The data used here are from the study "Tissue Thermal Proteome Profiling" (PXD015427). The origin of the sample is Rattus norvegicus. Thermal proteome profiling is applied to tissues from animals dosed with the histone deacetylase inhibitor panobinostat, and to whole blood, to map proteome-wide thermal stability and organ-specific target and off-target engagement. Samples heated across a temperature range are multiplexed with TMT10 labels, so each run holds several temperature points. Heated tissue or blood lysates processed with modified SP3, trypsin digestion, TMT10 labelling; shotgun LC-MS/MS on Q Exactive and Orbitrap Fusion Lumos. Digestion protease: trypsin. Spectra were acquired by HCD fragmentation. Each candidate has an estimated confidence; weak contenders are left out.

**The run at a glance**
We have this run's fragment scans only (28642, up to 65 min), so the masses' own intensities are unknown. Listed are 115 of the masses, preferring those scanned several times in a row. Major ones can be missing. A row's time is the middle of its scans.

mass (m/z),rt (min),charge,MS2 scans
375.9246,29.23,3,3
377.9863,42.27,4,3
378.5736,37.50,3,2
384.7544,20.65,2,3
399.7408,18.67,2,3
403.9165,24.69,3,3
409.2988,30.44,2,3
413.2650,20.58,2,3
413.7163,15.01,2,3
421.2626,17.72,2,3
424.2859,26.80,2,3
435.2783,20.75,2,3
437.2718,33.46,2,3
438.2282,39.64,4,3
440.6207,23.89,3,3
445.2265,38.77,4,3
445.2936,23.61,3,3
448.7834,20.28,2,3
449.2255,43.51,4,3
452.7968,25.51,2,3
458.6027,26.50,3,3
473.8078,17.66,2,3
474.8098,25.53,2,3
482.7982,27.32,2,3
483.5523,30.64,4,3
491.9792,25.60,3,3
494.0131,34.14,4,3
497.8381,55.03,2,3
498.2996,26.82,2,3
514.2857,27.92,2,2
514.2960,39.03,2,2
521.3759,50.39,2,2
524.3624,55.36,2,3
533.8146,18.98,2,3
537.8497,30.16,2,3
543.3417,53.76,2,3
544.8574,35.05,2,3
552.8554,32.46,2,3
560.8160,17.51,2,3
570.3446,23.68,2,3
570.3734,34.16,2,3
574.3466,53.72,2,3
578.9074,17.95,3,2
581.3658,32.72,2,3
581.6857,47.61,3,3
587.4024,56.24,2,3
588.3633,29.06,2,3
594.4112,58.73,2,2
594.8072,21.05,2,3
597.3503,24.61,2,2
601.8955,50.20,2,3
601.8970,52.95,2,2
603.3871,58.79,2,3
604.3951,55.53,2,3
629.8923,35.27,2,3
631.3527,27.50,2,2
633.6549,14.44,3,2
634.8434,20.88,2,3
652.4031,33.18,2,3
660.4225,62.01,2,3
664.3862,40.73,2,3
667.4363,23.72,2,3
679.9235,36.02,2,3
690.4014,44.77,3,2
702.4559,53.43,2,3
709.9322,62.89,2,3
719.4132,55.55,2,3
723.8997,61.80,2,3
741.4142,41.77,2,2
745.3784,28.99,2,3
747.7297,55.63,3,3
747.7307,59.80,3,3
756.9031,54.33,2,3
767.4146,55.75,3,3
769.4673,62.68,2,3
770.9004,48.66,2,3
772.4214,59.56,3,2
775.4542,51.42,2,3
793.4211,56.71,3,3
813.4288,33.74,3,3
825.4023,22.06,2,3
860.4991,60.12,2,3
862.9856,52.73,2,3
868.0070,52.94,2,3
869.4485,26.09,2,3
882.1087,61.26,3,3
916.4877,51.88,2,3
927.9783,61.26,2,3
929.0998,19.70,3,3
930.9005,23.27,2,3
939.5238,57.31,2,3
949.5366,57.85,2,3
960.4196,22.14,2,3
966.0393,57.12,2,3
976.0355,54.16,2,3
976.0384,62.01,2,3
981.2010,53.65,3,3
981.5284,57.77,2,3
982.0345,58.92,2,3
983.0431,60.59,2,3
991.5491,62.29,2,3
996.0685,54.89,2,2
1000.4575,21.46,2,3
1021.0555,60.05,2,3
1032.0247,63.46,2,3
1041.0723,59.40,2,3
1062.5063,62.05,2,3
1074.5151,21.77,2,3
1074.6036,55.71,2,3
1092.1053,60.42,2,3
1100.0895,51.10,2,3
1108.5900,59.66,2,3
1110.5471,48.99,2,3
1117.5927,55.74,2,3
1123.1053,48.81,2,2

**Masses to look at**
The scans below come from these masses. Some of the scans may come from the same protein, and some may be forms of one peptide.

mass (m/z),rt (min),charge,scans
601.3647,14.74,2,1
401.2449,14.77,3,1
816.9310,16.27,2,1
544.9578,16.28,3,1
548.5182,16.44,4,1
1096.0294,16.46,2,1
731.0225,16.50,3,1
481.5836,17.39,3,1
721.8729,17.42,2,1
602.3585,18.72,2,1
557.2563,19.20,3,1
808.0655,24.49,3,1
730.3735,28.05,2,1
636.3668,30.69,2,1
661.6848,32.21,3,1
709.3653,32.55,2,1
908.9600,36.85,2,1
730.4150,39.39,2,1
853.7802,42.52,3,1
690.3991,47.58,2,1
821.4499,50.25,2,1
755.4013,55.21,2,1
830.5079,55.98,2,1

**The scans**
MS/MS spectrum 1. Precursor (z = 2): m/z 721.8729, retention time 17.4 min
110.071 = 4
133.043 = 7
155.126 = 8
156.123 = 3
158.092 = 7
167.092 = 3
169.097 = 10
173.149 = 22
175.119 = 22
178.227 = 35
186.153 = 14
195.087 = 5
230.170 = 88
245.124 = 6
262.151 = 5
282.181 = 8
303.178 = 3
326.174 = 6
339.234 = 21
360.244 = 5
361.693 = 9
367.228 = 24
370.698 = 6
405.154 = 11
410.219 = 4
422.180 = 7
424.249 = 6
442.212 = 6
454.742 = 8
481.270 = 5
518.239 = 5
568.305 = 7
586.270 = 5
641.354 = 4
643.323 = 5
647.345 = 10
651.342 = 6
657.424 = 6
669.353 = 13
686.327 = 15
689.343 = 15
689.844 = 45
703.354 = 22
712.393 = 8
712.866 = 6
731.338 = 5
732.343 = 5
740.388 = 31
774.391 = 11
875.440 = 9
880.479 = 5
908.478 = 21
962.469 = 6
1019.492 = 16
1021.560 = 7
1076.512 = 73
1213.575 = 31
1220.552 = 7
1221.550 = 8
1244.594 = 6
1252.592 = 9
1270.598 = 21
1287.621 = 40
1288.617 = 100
What each peak is: {"110.071": "imm. H", "133.043": "imm. C(cam)", "158.092": "y1-NH3", "169.097": "AP internal", "175.119": "y1", "230.170": "whole tag", "245.124": "y2-NH3", "262.151": "y2", "282.181": "PAL internal", "339.234": "a1", "361.693": "b6-H2O++", "367.228": "b1", "370.698": "b6++", "405.154": "y3-NH3", "410.219": "b7-H2O++", "422.180": "y3", "424.249": "b2", "442.212": "PALC[+57.0215] internal", "454.742": "b8++", "481.270": "b3", "518.239": "y4-NH3", "568.305": "b4", "641.354": "a5", "651.342": "b5-H2O", "669.353": "b5", "686.327": "y6-NH3", "703.354": "y6", "712.393": "a6", "712.866": "prec-H2O++", "740.388": "b6", "774.391": "y7", "875.440": "y8", "880.479": "a8", "908.478": "b8", "962.469": "y9", "1019.492": "y10", "1021.560": "b9", "1076.512": "y11"}
Peptide: [+229.1629]-HGGSTAPALC[+57.0215]SR
Confidence in the match: 99%
Not ruled out: none found
Protein: EH domain binding protein 1 (Ehbp1, F1LVX2)

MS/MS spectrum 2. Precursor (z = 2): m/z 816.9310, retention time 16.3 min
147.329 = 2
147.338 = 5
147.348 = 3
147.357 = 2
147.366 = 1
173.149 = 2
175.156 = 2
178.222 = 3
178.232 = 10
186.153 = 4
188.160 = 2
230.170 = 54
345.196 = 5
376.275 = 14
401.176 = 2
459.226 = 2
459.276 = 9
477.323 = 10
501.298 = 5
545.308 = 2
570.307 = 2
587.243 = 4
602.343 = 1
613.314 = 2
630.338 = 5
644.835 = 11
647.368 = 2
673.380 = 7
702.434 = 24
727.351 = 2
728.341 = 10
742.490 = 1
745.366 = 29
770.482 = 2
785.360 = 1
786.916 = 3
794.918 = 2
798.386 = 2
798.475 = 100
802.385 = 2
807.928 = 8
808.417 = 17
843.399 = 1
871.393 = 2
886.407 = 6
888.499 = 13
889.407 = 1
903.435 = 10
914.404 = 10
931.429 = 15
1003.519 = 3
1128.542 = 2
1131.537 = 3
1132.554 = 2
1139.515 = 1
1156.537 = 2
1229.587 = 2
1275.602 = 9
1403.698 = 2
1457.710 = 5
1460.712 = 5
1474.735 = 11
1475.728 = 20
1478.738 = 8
What each peak is: {"230.170": "whole tag", "345.196": "b1", "376.275": "y1", "401.176": "RED internal", "477.323": "y2", "501.298": "b2", "602.343": "a3", "613.314": "b3-NH3", "630.338": "b3", "644.835": "y9++", "702.434": "y4", "727.351": "b4-H2O", "728.341": "b4-NH3", "745.366": "b4", "785.360": "b5-NH3", "802.385": "b5", "807.928": "prec-H2O++", "808.417": "prec-NH3++", "888.499": "y6", "903.435": "a6", "914.404": "b6-NH3", "931.429": "b6", "1003.519": "y7", "1128.542": "a8", "1132.554": "y8", "1139.515": "b8-NH3", "1156.537": "b8"}
Peptide: [+229.1629]-DREDGEPQTK[+229.1629]
Confidence in the match: 99%
Not ruled out: none found
Protein: Coiled-coil domain containing 12 (Predicted), isoform CRA_a (Ccdc12, A6I3G1)

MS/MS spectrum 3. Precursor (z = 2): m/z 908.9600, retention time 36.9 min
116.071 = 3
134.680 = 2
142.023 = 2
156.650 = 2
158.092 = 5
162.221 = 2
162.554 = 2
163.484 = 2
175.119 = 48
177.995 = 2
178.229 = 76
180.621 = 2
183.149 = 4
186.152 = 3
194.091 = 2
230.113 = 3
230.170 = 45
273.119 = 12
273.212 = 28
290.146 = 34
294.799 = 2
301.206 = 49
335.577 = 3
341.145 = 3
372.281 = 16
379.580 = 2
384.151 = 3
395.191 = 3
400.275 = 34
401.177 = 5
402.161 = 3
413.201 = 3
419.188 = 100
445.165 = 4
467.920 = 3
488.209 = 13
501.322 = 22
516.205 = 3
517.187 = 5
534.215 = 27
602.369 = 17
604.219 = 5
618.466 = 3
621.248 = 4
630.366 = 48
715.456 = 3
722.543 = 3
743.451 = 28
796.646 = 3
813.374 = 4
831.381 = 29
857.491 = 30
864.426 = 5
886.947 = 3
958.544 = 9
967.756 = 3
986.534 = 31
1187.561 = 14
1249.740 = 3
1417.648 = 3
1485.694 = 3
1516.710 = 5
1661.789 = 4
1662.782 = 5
What each peak is: {"158.092": "y1-NH3", "175.119": "y1", "230.170": "whole tag", "273.119": "y2-NH3", "273.212": "a1", "290.146": "y2", "301.206": "b1", "341.145": "NEP internal", "372.281": "a2", "400.275": "b2", "401.177": "y3-H2O", "402.161": "y3-NH3", "413.201": "PLSN[+0.9840] internal", "419.188": "y3", "501.322": "b3", "516.205": "y4-H2O", "517.187": "y4-NH3", "534.215": "y4", "602.369": "a4", "604.219": "y5-NH3", "621.248": "y5", "630.366": "b4", "715.456": "a5", "743.451": "b5", "813.374": "y7-H2O", "831.381": "y7", "857.491": "b6", "958.544": "a7", "986.534": "b7", "1187.561": "y10", "1417.648": "y12", "1516.710": "y13"}
Peptide: [+229.1629]-AVTELNEPLSN[+0.9840]EDR
Confidence in the match: 99%
Not ruled out: none found
Protein: 14-3-3 protein eta (Ywhah, P68511)

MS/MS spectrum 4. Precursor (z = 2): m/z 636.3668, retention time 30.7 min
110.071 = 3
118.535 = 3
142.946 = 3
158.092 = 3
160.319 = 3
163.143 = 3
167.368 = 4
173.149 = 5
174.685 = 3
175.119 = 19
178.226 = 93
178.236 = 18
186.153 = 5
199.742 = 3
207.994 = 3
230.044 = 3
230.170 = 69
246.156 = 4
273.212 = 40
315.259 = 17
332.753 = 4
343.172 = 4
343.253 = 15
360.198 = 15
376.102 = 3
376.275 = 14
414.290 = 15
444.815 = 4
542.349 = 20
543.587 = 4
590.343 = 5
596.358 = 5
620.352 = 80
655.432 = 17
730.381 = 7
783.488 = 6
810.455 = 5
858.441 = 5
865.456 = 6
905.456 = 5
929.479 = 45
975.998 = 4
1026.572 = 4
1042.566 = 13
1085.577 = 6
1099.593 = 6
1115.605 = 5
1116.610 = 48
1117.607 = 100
What each peak is: {"158.092": "y1-NH3", "175.119": "y1", "230.170": "whole tag", "246.156": "y2", "315.259": "a1", "343.172": "y3-NH3", "343.253": "b1", "360.198": "y3", "414.290": "b2", "542.349": "b3", "655.432": "b4", "730.381": "y6", "783.488": "b5", "858.441": "y7", "929.479": "y8", "1026.572": "b7"}
Peptide: [+229.1629]-IAQLQENAR
Confidence in the match: 99%
Not ruled out: none found
Protein: ATP-dependent RNA helicase TDRD9 (Tdrd9, Q3MHU3)

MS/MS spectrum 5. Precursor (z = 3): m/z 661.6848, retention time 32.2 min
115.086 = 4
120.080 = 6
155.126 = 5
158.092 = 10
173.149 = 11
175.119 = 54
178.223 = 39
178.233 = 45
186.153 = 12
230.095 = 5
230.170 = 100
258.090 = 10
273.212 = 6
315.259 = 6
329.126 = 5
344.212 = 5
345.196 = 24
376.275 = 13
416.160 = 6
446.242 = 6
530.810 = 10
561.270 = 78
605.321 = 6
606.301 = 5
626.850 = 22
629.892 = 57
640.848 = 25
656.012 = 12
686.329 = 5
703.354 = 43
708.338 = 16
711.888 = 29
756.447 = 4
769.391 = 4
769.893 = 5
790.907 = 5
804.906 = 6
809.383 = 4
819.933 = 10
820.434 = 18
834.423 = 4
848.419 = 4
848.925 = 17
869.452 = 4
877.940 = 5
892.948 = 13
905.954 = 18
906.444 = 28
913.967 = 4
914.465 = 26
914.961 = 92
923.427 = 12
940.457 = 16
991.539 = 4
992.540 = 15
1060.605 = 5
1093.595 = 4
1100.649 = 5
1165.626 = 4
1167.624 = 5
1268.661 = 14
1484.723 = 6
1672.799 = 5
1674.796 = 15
What each peak is: {"120.080": "imm. F", "158.092": "y1-NH3", "175.119": "y1", "230.170": "whole tag", "329.126": "PC[+57.0215]A internal", "345.196": "b1", "416.160": "PC[+57.0215]AS internal", "446.242": "b2", "530.810": "y7++", "561.270": "b3", "606.301": "y5", "640.848": "b7++", "656.012": "prec-NH3+++", "686.329": "y6-NH3", "703.354": "y6", "708.338": "b4", "711.888": "y10++", "769.391": "b9++", "769.893": "b9++ isotope", "804.906": "b10++", "809.383": "b5", "819.933": "y12++", "820.434": "y12++ isotope", "848.419": "b11++", "923.427": "b6", "1060.605": "y7"}
Peptide: [+229.1629]-DTDFTNK[+229.1629]PC[+57.0215]ASLR
Confidence in the match: 99%
Not ruled out: none found
Protein: EH domain binding protein 1 (Ehbp1, F1LVX2)

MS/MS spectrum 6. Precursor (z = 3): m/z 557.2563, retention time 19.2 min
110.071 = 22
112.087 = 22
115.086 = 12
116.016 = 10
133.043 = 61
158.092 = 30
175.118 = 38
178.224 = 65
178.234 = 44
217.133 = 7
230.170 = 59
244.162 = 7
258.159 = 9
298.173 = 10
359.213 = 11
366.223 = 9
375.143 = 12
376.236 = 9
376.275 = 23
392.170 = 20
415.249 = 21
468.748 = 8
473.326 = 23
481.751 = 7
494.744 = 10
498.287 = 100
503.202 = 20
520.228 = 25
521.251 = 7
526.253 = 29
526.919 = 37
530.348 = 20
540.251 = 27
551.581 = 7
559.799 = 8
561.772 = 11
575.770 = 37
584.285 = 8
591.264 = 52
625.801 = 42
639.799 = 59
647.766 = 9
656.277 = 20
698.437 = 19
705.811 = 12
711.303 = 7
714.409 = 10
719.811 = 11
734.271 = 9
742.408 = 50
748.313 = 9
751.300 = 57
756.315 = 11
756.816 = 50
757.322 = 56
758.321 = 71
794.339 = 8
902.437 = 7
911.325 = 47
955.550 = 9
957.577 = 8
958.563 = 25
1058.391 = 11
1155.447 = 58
What each peak is: {"112.087": "imm. R-NH3", "133.043": "imm. C(cam)", "158.092": "y1-NH3", "175.118": "y1", "230.170": "whole tag", "258.159": "b2++", "298.173": "b3-NH3++", "359.213": "b1", "375.143": "y3-NH3", "392.170": "y3", "498.287": "b2-NH3", "503.202": "y4-NH3", "520.228": "y4", "540.251": "b6++", "551.581": "prec-NH3+++", "575.770": "b7++", "591.264": "y5", "639.799": "b8++", "647.766": "y10-NH3++", "656.277": "y10++", "711.303": "b9-NH3++", "719.811": "b9++", "734.271": "y6-NH3", "742.408": "b4-NH3", "751.300": "y6", "902.437": "b5-NH3", "911.325": "y7", "1058.391": "y8", "1155.447": "y9"}
Peptide: [+229.1629]-ERPFC[+57.0215]C[+57.0215]AQC[+57.0215]GR
Confidence in the match: 99%
Not ruled out: none found
Protein: Zinc finger protein 646 (Zfp646, A0ABK0M1T0)

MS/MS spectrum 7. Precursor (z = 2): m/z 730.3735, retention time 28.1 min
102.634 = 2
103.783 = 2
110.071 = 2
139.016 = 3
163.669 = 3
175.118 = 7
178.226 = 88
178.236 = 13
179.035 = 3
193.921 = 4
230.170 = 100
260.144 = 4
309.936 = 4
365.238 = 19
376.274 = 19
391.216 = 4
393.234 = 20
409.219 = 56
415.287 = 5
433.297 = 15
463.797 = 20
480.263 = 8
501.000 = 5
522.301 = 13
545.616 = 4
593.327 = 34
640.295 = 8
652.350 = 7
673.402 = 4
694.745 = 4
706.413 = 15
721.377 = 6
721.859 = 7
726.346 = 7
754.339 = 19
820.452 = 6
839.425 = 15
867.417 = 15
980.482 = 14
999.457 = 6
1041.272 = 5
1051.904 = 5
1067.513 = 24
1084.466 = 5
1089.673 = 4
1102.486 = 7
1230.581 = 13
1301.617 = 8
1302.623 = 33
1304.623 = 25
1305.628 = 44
What each peak is: {"230.170": "whole tag", "365.238": "a1", "376.274": "y1", "393.234": "b1", "415.287": "y2-H2O", "433.297": "y2", "480.263": "b2", "593.327": "y3", "640.295": "b3", "706.413": "y4", "721.859": "prec-NH3++", "726.346": "a4", "754.339": "b4", "820.452": "y5", "839.425": "a5", "867.417": "b5", "980.482": "y6", "1067.513": "y7", "1084.466": "b7"}
Peptide: [+229.1629]-YSC[+57.0215]NIC[+57.0215]GK[+229.1629]
Confidence in the match: 99%
Not ruled out: none found
Protein: Zinc finger protein 646 (Zfp646, A0ABK0M1T0)

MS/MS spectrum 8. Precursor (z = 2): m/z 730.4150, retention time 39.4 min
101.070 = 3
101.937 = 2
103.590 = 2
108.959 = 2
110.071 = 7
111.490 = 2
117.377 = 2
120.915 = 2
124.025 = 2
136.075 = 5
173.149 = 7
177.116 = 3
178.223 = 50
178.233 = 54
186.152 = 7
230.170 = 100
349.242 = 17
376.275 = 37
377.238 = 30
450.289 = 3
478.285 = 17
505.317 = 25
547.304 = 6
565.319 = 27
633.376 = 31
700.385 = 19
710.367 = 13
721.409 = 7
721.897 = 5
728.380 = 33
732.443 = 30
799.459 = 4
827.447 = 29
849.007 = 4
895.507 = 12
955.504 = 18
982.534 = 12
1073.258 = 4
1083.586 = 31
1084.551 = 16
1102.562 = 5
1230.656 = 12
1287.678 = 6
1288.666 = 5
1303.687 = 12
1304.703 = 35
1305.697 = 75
What each peak is: {"101.070": "imm. Q", "136.075": "imm. Y", "230.170": "whole tag", "349.242": "a1", "376.275": "y1", "377.238": "b1", "450.289": "a2", "478.285": "b2", "505.317": "y2", "547.304": "b3-H2O", "565.319": "b3", "633.376": "y3", "700.385": "a4", "710.367": "b4-H2O", "721.409": "prec-H2O++", "721.897": "prec-NH3++", "728.380": "b4", "732.443": "y4", "799.459": "a5", "827.447": "b5", "895.507": "y5", "955.504": "b6", "982.534": "y6", "1083.586": "y7", "1084.551": "b7"}
Peptide: [+229.1629]-FTSYVQEK[+229.1629]
Confidence in the match: 99%
Not ruled out: none found
Protein: Ceramide transfer protein (Cert1, D4ACN6)

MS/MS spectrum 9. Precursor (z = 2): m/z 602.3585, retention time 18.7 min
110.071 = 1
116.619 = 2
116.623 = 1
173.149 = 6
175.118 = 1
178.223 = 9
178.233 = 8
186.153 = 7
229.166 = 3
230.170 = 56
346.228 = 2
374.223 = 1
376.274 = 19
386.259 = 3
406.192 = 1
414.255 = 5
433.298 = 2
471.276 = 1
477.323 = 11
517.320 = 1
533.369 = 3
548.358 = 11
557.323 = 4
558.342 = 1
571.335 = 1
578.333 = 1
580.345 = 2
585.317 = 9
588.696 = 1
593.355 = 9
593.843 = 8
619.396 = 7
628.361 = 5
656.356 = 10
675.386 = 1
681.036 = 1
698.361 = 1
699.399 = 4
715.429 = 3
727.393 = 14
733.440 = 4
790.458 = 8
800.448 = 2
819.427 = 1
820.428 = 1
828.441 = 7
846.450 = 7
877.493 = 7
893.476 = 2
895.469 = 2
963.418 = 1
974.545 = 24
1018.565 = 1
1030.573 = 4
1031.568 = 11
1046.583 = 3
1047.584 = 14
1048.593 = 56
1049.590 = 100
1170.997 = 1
What each peak is: {"230.170": "whole tag", "376.274": "y1", "386.259": "a2", "414.255": "b2", "471.276": "b3", "477.323": "y2", "548.358": "y3", "557.323": "a4", "585.317": "b4", "593.355": "prec-H2O++", "593.843": "prec-NH3++", "619.396": "y4", "628.361": "a5", "656.356": "b5", "699.399": "a6", "715.429": "y5-H2O", "727.393": "b6", "733.440": "y5", "790.458": "y6", "800.448": "a7", "828.441": "b7", "877.493": "y7"}
Peptide: [+229.1629]-PSGNAATK[+229.1629]
Confidence in the match: 99%
Not ruled out: none found
Protein: Poly(A) polymerase (Papola, A0A8I6A6U9)

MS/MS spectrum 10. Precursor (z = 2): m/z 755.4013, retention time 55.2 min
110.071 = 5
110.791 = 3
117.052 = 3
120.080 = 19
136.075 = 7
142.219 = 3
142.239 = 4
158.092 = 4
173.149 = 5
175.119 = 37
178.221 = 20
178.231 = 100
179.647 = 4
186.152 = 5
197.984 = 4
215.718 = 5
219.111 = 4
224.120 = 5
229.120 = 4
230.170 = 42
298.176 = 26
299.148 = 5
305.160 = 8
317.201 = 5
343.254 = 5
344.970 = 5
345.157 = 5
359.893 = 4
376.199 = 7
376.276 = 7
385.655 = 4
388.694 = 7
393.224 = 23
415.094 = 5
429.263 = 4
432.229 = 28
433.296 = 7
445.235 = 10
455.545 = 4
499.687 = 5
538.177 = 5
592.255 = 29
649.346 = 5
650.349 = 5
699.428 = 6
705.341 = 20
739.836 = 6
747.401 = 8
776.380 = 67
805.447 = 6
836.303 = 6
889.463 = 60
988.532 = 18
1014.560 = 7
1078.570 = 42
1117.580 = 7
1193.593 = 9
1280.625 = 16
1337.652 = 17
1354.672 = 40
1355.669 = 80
What each peak is: {"120.080": "imm. F", "158.092": "y1-NH3", "175.119": "y1", "219.111": "AF internal", "229.120": "VE internal", "230.170": "whole tag", "305.160": "y2-NH3", "317.201": "b1", "345.157": "C[+57.0215]LA internal", "376.199": "y3-NH3", "393.224": "y3", "432.229": "b2", "592.255": "b3", "705.341": "b4", "776.380": "b5", "805.447": "y7", "889.463": "b6", "988.532": "b7", "1078.570": "y9", "1117.580": "b8", "1193.593": "y10"}
Peptide: [+229.1629]-SDC[+57.0215]LALVEAFR
Confidence in the match: 99%
Not ruled out: none found
Protein: ATP-dependent RNA helicase TDRD9 (Tdrd9, Q3MHU3)

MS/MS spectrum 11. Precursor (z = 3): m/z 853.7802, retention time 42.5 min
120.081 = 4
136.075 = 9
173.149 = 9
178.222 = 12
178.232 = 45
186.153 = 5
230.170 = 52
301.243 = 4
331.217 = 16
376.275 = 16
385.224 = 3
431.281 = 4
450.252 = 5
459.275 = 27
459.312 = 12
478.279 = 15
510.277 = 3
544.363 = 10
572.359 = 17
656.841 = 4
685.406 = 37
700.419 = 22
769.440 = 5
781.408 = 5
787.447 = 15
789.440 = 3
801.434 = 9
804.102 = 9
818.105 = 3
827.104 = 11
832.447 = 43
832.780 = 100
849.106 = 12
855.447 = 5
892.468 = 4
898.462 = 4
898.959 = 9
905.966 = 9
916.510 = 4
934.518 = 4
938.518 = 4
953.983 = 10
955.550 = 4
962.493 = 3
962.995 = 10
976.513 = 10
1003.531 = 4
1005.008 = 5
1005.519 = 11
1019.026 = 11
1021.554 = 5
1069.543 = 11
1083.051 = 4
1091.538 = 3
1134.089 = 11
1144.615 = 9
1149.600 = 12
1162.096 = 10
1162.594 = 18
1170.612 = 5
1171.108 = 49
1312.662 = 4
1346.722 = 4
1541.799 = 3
What each peak is: {"120.081": "imm. F", "136.075": "imm. Y", "230.170": "whole tag", "331.217": "b1", "376.275": "y1", "431.281": "a2", "459.275": "b2", "459.312": "y2-CH4SO", "478.279": "y6-CH4SO++", "510.277": "y6++", "544.363": "a3", "572.359": "b3", "685.406": "y4-CH4SO", "700.419": "b4", "769.440": "b5-H2O", "787.447": "b5", "832.447": "prec-CH4SO+++", "832.780": "prec-CH4SO+++ isotope", "905.966": "b13++", "916.510": "b6-H2O", "934.518": "b6", "955.550": "y6-CH4SO", "1003.531": "b7-H2O", "1021.554": "b7", "1149.600": "b8", "1312.662": "b9", "1346.722": "y9-CH4SO"}
Peptide: [+229.1629]-TQLQSFSQYVENRPEM[+15.9949]K[+229.1629]
Confidence in the match: 99%
Not ruled out: none found
Protein: EH domain binding protein 1 (Ehbp1, F1LVX2)

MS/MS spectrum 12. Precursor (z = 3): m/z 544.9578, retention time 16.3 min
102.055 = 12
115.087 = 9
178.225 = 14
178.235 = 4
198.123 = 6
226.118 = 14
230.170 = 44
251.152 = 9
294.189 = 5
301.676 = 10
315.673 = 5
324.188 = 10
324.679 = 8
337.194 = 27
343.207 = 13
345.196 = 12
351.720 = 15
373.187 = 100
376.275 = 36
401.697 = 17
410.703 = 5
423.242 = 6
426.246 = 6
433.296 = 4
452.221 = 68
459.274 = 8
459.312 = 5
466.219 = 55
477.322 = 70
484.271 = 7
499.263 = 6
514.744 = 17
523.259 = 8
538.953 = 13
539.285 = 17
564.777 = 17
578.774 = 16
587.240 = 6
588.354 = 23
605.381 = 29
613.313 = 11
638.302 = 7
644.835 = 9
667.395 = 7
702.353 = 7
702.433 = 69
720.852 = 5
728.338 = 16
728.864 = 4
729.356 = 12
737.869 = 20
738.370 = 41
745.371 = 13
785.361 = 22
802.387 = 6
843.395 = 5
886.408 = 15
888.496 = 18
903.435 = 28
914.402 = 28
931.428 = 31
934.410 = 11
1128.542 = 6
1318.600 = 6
Same neutral mass as scan 2, at another charge and at about the same time. Recurring here: that scan's b4, b5, b6, y1, y2, y4, y6 and y9++.
What each peak is: {"102.055": "imm. E", "198.123": "PQ-CO internal", "226.118": "PQ internal", "230.170": "whole tag", "251.152": "b2++", "294.189": "y3-H2O++", "315.673": "b3++", "343.207": "y4-NH3++", "345.196": "b1", "351.720": "y4++", "373.187": "b4++", "376.275": "y1", "401.697": "b5++", "459.312": "y2-H2O", "466.219": "b6++", "477.322": "y2", "484.271": "b2-NH3", "514.744": "b7++", "538.953": "prec-H2O+++", "539.285": "prec-NH3+++", "578.774": "b8++", "588.354": "y3-NH3", "605.381": "y3", "613.313": "b3-NH3", "644.835": "y9++", "702.433": "y4", "728.338": "b4-NH3", "745.371": "b4", "785.361": "b5-NH3", "802.387": "b5", "888.496": "y6", "903.435": "a6", "914.402": "b6-NH3", "931.428": "b6"}
Peptide: [+229.1629]-DREDGEPQTK[+229.1629]
Confidence in the match: 99%
Not ruled out: none found
Protein: Coiled-coil domain containing 12 (Predicted), isoform CRA_a (Ccdc12, A6I3G1)

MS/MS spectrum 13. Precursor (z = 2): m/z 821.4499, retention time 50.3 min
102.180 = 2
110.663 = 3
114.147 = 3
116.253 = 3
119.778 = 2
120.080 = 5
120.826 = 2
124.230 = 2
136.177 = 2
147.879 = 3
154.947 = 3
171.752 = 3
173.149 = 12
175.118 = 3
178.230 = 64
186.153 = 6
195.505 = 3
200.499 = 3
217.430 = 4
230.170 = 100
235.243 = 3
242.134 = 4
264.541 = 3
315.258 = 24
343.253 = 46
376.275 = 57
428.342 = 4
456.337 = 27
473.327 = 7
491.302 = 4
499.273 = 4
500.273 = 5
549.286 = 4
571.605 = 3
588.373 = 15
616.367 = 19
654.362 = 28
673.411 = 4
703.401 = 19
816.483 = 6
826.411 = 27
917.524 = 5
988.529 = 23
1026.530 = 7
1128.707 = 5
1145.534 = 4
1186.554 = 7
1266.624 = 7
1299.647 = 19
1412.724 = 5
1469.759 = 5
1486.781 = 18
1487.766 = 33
What each peak is: {"230.170": "whole tag", "315.258": "a1", "343.253": "b1", "376.275": "y1", "428.342": "a2", "456.337": "b2", "491.302": "y2", "588.373": "a3", "616.367": "b3", "654.362": "y3", "703.401": "b4", "816.483": "b5", "826.411": "y5", "988.529": "b7", "1026.530": "y7", "1186.554": "y8", "1266.624": "b9", "1299.647": "y9"}
Peptide: [+229.1629]-LLC[+57.0215]SIGDYDK[+229.1629]
Confidence in the match: 99%
Not ruled out: none found
Protein: SKI3 subunit of superkiller complex (Skic3, D3ZL50)

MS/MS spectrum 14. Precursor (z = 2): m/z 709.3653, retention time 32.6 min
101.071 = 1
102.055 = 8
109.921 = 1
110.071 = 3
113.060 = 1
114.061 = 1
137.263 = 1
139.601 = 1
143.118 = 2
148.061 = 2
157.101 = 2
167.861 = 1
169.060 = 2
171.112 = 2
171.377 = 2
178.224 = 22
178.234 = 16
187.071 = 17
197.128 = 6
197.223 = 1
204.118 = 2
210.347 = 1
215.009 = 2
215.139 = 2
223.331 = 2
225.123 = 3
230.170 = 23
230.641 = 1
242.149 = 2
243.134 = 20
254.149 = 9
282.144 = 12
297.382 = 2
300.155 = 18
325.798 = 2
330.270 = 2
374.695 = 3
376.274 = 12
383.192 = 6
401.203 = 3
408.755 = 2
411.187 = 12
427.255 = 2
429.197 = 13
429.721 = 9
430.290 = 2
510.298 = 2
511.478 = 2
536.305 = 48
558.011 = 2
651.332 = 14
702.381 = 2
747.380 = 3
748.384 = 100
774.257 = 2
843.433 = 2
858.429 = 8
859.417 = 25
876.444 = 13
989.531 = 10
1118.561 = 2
What each peak is: {"101.071": "imm. Q", "102.055": "a1", "143.118": "GL-CO internal", "169.060": "b2-H2O", "171.112": "GL internal", "187.071": "b2", "215.139": "LE-CO internal", "225.123": "LE-H2O internal", "230.170": "whole tag", "242.149": "IQ internal", "243.134": "LE internal", "282.144": "b3-H2O", "300.155": "b3", "376.274": "y1", "401.203": "a4", "411.187": "b4-H2O", "429.197": "b4", "429.721": "y5-H2O++", "536.305": "y2", "651.332": "y3", "748.384": "y4", "858.429": "y5-H2O", "859.417": "y5-NH3", "876.444": "y5", "989.531": "y6", "1118.561": "y7"}
Peptide: EGLEIQPDC[+57.0215]K[+229.1629]
Confidence in the match: 99%
Not ruled out: none found
Protein: Zinc finger protein 646 (Zfp646, A0ABK0M1T0)

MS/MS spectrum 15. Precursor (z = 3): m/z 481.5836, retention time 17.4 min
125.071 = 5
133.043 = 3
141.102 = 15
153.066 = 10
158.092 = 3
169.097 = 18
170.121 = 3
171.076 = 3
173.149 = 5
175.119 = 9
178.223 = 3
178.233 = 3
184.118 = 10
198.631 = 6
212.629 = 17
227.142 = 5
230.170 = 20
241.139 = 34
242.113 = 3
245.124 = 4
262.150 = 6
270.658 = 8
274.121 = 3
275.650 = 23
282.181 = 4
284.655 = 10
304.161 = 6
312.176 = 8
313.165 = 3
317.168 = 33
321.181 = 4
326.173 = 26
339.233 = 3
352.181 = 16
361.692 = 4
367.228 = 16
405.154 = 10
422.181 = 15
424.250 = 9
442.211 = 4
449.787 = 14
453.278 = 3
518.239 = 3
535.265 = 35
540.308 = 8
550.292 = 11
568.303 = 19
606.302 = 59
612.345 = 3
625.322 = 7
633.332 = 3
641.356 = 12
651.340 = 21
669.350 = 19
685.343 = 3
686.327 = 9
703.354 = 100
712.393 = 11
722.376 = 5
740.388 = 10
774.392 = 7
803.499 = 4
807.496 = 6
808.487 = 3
The same neutral mass as scan 1, in a different charge state and at about the same time. The peaks in common include scan 1's b4, b5, b6, y1, y2, y3, y6 and y7.
What each peak is: {"133.043": "imm. C(cam)", "141.102": "AP-CO internal", "158.092": "y1-NH3", "169.097": "AP internal", "175.119": "y1", "184.118": "b1++", "212.629": "b2++", "230.170": "whole tag", "241.139": "b3++", "245.124": "y2-NH3", "262.150": "y2", "274.121": "LC[+57.0215] internal", "275.650": "b4-H2O++", "282.181": "PAL internal", "284.655": "b4++", "326.173": "b5-H2O++", "339.233": "a1", "352.181": "y6++", "361.692": "b6-H2O++", "367.228": "b1", "405.154": "y3-NH3", "422.181": "y3", "424.250": "b2", "442.211": "PALC[+57.0215] internal", "453.278": "a3", "518.239": "y4-NH3", "535.265": "y4", "540.308": "a4", "550.292": "b4-H2O", "568.303": "b4", "606.302": "y5", "641.356": "a5", "651.340": "b5-H2O", "669.350": "b5", "685.343": "y6-H2O", "686.327": "y6-NH3", "703.354": "y6", "712.393": "a6", "722.376": "b6-H2O", "740.388": "b6", "774.392": "y7"}
Peptide: [+229.1629]-HGGSTAPALC[+57.0215]SR
Confidence in the match: 99%
Not ruled out: none found
Protein: EH domain binding protein 1 (Ehbp1, F1LVX2)

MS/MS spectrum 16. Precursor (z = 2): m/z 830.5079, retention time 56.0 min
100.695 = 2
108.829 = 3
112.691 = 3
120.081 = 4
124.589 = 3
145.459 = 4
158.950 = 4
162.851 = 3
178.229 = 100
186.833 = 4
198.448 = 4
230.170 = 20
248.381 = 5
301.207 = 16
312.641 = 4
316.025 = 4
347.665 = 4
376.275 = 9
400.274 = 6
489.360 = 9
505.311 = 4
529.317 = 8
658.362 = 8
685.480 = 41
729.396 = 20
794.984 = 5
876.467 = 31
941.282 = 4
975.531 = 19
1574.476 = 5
What each peak is: {"120.081": "imm. F", "230.170": "whole tag", "301.207": "b1", "376.275": "y1", "400.274": "b2", "489.360": "y2", "529.317": "b3", "658.362": "b4", "685.480": "y4", "729.396": "b5", "876.467": "b6", "975.531": "b7"}
Peptide: [+229.1629]-AVEEAFVPVIK[+229.1629]
Confidence in the match: 99%
Not ruled out: none found
Protein: Poly(A) polymerase (Papola, A0A8I6A6U9)

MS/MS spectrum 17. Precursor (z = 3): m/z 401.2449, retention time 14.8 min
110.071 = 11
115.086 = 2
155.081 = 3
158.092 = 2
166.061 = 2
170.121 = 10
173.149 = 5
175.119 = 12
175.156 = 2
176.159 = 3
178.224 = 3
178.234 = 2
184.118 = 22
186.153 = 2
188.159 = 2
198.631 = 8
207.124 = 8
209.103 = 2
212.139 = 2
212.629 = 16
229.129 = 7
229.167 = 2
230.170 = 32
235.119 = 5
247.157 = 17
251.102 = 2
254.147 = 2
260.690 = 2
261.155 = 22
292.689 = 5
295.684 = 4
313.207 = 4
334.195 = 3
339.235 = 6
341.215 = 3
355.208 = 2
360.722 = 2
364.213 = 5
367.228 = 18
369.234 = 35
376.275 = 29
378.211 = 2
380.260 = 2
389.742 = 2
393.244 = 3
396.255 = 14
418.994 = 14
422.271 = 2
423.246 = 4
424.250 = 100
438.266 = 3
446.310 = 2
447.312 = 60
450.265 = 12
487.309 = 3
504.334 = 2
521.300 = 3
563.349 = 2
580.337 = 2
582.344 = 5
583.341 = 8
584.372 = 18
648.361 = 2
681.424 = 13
What each peak is: {"110.071": "imm. H", "155.081": "GP internal", "184.118": "b1++", "207.124": "PH-CO internal", "209.103": "HA internal", "212.629": "b2++", "230.170": "whole tag", "235.119": "PH internal", "261.155": "b3++", "292.689": "y3++", "339.235": "a1", "341.215": "y4++", "367.228": "b1", "376.275": "y1", "378.211": "b5++", "389.742": "y5++", "396.255": "a2", "424.250": "b2", "447.312": "y2", "521.300": "b3", "584.372": "y3", "681.424": "y4"}
Peptide: [+229.1629]-HGPPHAK[+229.1629]
Confidence in the match: 99%
Not ruled out: none found
Protein: Zinc finger protein 646 (Zfp646, A0ABK0M1T0)

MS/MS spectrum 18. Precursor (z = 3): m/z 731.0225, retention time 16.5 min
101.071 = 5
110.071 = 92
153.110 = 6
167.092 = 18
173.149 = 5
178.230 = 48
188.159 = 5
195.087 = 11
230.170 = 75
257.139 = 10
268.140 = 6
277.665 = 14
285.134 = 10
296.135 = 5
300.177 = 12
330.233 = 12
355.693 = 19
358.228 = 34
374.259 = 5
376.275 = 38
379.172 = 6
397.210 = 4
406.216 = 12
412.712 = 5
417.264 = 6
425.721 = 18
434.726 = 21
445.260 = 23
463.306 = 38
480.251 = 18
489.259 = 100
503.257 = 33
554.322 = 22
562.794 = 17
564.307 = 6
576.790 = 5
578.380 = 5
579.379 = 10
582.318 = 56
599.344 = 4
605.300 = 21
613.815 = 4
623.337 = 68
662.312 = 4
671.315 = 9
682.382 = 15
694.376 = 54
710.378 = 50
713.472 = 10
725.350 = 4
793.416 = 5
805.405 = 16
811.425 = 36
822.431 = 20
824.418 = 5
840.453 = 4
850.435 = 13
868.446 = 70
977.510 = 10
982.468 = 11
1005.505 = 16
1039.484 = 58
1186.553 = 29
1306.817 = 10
What each peak is: {"101.071": "imm. Q", "110.071": "imm. H", "167.092": "GH-CO internal", "195.087": "GH internal", "230.170": "whole tag", "257.139": "HF-CO internal", "285.134": "HF internal", "296.135": "TGH internal", "330.233": "a1", "355.693": "b4++", "358.228": "b1", "376.275": "y1", "397.210": "b5-H2O++", "406.216": "b5++", "417.264": "a2", "425.721": "b6-H2O++", "434.726": "b6++", "445.260": "b2", "463.306": "y2", "503.257": "b7++", "554.322": "a3", "564.307": "b3-H2O", "576.790": "b8++", "582.318": "b3", "605.300": "b9++", "623.337": "y3", "662.312": "y9++", "682.382": "a4", "694.376": "y4", "710.378": "b4", "725.350": "prec-NH3+++", "793.416": "b5-H2O", "805.405": "y5-NH3", "811.425": "b5", "822.431": "y5", "840.453": "a6", "850.435": "b6-H2O", "868.446": "b6", "977.510": "a7", "982.468": "y6", "1005.505": "b7", "1039.484": "y7", "1186.553": "y8"}
Peptide: [+229.1629]-QSHQTGHFGC[+57.0215]QAC[+57.0215]SK[+229.1629]
Confidence in the match: 99%
Not ruled out: none found
Protein: Zinc finger protein 646 (Zfp646, A0ABK0M1T0)

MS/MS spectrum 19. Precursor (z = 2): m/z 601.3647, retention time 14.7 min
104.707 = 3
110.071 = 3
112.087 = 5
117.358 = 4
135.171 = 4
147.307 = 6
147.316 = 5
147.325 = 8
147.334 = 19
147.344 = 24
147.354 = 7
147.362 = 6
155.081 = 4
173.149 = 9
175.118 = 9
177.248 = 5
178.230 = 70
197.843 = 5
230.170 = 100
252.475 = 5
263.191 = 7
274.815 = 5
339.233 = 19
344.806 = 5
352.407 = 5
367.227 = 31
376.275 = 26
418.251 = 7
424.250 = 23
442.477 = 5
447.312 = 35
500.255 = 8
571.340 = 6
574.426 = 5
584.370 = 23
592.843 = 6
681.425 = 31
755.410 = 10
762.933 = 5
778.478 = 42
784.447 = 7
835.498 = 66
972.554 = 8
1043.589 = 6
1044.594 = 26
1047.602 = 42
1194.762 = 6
Same neutral mass as scan 17, at another charge and at about the same time. Recurring here: that scan's b1, b2, y1, y2, y3 and y4.
What each peak is: {"110.071": "imm. H", "155.081": "GP internal", "230.170": "whole tag", "339.233": "a1", "367.227": "b1", "376.275": "y1", "418.251": "y6++", "424.250": "b2", "447.312": "y2", "584.370": "y3", "592.843": "prec-NH3++", "681.425": "y4", "755.410": "b5", "778.478": "y5", "835.498": "y6"}
Peptide: [+229.1629]-HGPPHAK[+229.1629]
Confidence in the match: 99%
Not ruled out: none found
Protein: Zinc finger protein 646 (Zfp646, A0ABK0M1T0)

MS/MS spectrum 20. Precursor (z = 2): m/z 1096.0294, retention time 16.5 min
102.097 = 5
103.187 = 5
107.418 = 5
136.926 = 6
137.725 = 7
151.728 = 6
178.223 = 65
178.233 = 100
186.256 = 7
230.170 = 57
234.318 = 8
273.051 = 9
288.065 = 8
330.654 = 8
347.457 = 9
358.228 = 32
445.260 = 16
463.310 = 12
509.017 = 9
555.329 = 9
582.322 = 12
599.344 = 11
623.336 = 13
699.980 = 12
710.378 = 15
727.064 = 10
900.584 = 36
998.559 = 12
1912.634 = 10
Same neutral mass as scan 18, in a different charge state and at about the same time. The peaks in common include that scan's b1, b2, b3, b4, y2 and y3.
What each peak is: {"230.170": "whole tag", "358.228": "b1", "445.260": "b2", "463.310": "y2", "582.322": "b3", "623.336": "y3", "710.378": "b4"}
Peptide: [+229.1629]-QSHQTGHFGC[+57.0215]QAC[+57.0215]SK[+229.1629]
Confidence in the match: 90%
Not ruled out: none found
Protein: Zinc finger protein 646 (Zfp646, A0ABK0M1T0)

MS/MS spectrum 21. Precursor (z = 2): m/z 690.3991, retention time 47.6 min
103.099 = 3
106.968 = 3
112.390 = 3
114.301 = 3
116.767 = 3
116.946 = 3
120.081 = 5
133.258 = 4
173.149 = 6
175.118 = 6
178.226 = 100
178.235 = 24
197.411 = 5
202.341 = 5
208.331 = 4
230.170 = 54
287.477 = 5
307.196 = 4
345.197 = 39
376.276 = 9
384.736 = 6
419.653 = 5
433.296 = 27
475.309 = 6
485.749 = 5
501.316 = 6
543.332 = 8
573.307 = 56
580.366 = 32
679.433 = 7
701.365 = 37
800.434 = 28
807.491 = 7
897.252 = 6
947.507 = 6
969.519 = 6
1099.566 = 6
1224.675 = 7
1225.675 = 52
What each peak is: {"120.081": "imm. F", "230.170": "whole tag", "345.197": "b1", "376.276": "y1", "433.296": "y2", "573.307": "b3", "580.366": "y3", "679.433": "y4", "701.365": "b4", "800.434": "b5", "807.491": "y5", "947.507": "b6"}
Peptide: [+229.1629]-DIDQVFGK[+229.1629]
Confidence in the match: 99%
Not ruled out: none found
Protein: DNA-binding protein SMUBP-2 (Ighmbp2, Q9EQN5)

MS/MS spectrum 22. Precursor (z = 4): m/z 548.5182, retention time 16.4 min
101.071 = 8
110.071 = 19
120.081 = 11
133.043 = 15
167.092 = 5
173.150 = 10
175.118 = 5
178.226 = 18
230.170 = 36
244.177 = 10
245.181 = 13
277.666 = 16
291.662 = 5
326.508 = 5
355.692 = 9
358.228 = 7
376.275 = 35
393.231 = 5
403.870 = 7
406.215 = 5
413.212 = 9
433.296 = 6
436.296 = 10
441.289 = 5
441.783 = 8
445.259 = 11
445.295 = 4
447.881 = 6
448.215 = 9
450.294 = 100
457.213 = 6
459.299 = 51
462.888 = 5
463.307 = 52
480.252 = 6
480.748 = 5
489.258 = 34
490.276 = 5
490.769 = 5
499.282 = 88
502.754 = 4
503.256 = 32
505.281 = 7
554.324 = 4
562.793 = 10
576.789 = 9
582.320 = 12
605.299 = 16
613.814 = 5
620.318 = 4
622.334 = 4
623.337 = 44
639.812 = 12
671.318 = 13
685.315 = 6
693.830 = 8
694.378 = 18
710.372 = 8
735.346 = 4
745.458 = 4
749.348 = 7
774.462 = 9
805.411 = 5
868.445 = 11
The same neutral mass as scan 20, in a different charge state and at about the same time. The peaks in common include that scan's b1, b2, b3, b4, y2 and y3.
What each peak is: {"101.071": "imm. Q", "110.071": "imm. H", "120.081": "imm. F", "133.043": "imm. C(cam)", "230.170": "whole tag", "291.662": "b3++", "355.692": "b4++", "358.228": "b1", "376.275": "y1", "403.870": "b9+++", "406.215": "b5++", "445.259": "b2", "445.295": "y2-H2O", "457.213": "b10+++", "463.307": "y2", "503.256": "b7++", "554.324": "a3", "576.789": "b8++", "582.320": "b3", "605.299": "b9++", "623.337": "y3", "685.315": "b10++", "694.378": "y4", "710.372": "b4", "749.348": "b11++", "805.411": "y5-NH3", "868.445": "b6"}
Peptide: [+229.1629]-QSHQTGHFGC[+57.0215]QAC[+57.0215]SK[+229.1629]
Confidence in the match: 99%
Not ruled out: none found
Protein: Zinc finger protein 646 (Zfp646, A0ABK0M1T0)

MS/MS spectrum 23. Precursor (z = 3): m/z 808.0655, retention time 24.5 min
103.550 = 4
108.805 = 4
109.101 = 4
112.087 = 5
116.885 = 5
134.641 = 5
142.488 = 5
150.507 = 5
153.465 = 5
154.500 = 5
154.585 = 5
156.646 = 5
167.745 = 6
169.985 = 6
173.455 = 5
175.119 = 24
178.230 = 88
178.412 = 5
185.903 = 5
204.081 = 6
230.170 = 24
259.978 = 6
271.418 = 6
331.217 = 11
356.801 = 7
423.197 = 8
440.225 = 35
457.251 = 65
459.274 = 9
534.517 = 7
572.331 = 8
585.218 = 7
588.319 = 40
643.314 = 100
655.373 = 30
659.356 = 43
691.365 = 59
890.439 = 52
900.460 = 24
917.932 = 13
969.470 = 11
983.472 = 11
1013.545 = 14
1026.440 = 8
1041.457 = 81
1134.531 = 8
What each peak is: {"112.087": "imm. R-NH3", "175.119": "y1", "230.170": "whole tag", "331.217": "b1", "440.225": "y4-NH3", "457.251": "y4", "459.274": "b2", "585.218": "PGEN[+0.9840]GE internal", "588.319": "b3", "643.314": "y6", "659.356": "b4", "691.365": "b11++", "890.439": "b15++", "900.460": "b7", "917.932": "y18++", "983.472": "b17++", "1013.545": "b8", "1041.457": "y10"}
Peptide: [+229.1629]-TQEAPSGLPRDPGEN[+0.9840]GEPANR
Confidence in the match: 99%
Not ruled out: none found
Protein: Zinc finger protein 646 (Zfp646, A0ABK0M1T0)

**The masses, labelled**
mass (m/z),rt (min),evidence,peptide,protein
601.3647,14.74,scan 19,[+229.1629]-HGPPHAK[+229.1629],Zfp646
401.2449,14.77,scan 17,[+229.1629]-HGPPHAK[+229.1629],Zfp646
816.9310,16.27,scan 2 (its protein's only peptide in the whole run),[+229.1629]-DREDGEPQTK[+229.1629],Ccdc12 (rests on one peptide)
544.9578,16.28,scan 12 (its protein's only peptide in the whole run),[+229.1629]-DREDGEPQTK[+229.1629],Ccdc12 (rests on one peptide)
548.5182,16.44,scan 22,[+229.1629]-QSHQTGHFGC[+57.0215]QAC[+57.0215]SK[+229.1629],Zfp646
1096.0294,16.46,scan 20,[+229.1629]-QSHQTGHFGC[+57.0215]QAC[+57.0215]SK[+229.1629],Zfp646
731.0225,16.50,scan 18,[+229.1629]-QSHQTGHFGC[+57.0215]QAC[+57.0215]SK[+229.1629],Zfp646
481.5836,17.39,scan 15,[+229.1629]-HGGSTAPALC[+57.0215]SR,Ehbp1
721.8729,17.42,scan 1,[+229.1629]-HGGSTAPALC[+57.0215]SR,Ehbp1
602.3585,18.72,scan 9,[+229.1629]-PSGNAATK[+229.1629],Papola
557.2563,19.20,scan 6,[+229.1629]-ERPFC[+57.0215]C[+57.0215]AQC[+57.0215]GR,Zfp646
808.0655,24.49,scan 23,[+229.1629]-TQEAPSGLPRDPGEN[+0.9840]GEPANR,Zfp646
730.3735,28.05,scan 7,[+229.1629]-YSC[+57.0215]NIC[+57.0215]GK[+229.1629],Zfp646
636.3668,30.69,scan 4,[+229.1629]-IAQLQENAR,Tdrd9
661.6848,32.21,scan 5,[+229.1629]-DTDFTNK[+229.1629]PC[+57.0215]ASLR,Ehbp1
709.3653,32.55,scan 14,EGLEIQPDC[+57.0215]K[+229.1629],Zfp646
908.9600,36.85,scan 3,[+229.1629]-AVTELNEPLSN[+0.9840]EDR,Ywhah
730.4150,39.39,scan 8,[+229.1629]-FTSYVQEK[+229.1629],Cert1
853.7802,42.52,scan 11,[+229.1629]-TQLQSFSQYVENRPEM[+15.9949]K[+229.1629],Ehbp1
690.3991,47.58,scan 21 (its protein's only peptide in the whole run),[+229.1629]-DIDQVFGK[+229.1629],Ighmbp2 (rests on one peptide)
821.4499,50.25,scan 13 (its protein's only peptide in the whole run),[+229.1629]-LLC[+57.0215]SIGDYDK[+229.1629],Skic3 (rests on one peptide)
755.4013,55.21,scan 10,[+229.1629]-SDC[+57.0215]LALVEAFR,Tdrd9
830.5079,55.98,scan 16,[+229.1629]-AVEEAFVPVIK[+229.1629],Papola

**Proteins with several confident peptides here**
- Scans 1, 5, 11 and 15: 3 peptides of EH domain binding protein 1 (Ehbp1, F1LVX2). These scans cover residues 770-782, 839-850 and 1014-1030 of its 1227 residues.
- Scans 4 and 10: 2 peptides of ATP-dependent RNA helicase TDRD9 (Tdrd9, Q3MHU3). These scans cover residues 661-671 and 1314-1322 of its 1384 residues.
- Scans 6, 7, 14, 17, 18, 19, 20, 22 and 23: 6 peptides of Zinc finger protein 646 (Zfp646, A0ABK0M1T0). These scans cover residues 189-195, 256-265, 1283-1297, 1694-1714, 1727-1737 and 1785-1792 of its 1878 residues.
- Scans 9 and 16: 2 peptides of Poly(A) polymerase (Papola, A0A8I6A6U9). These scans cover residues 163-173 and 643-650 of its 754 residues.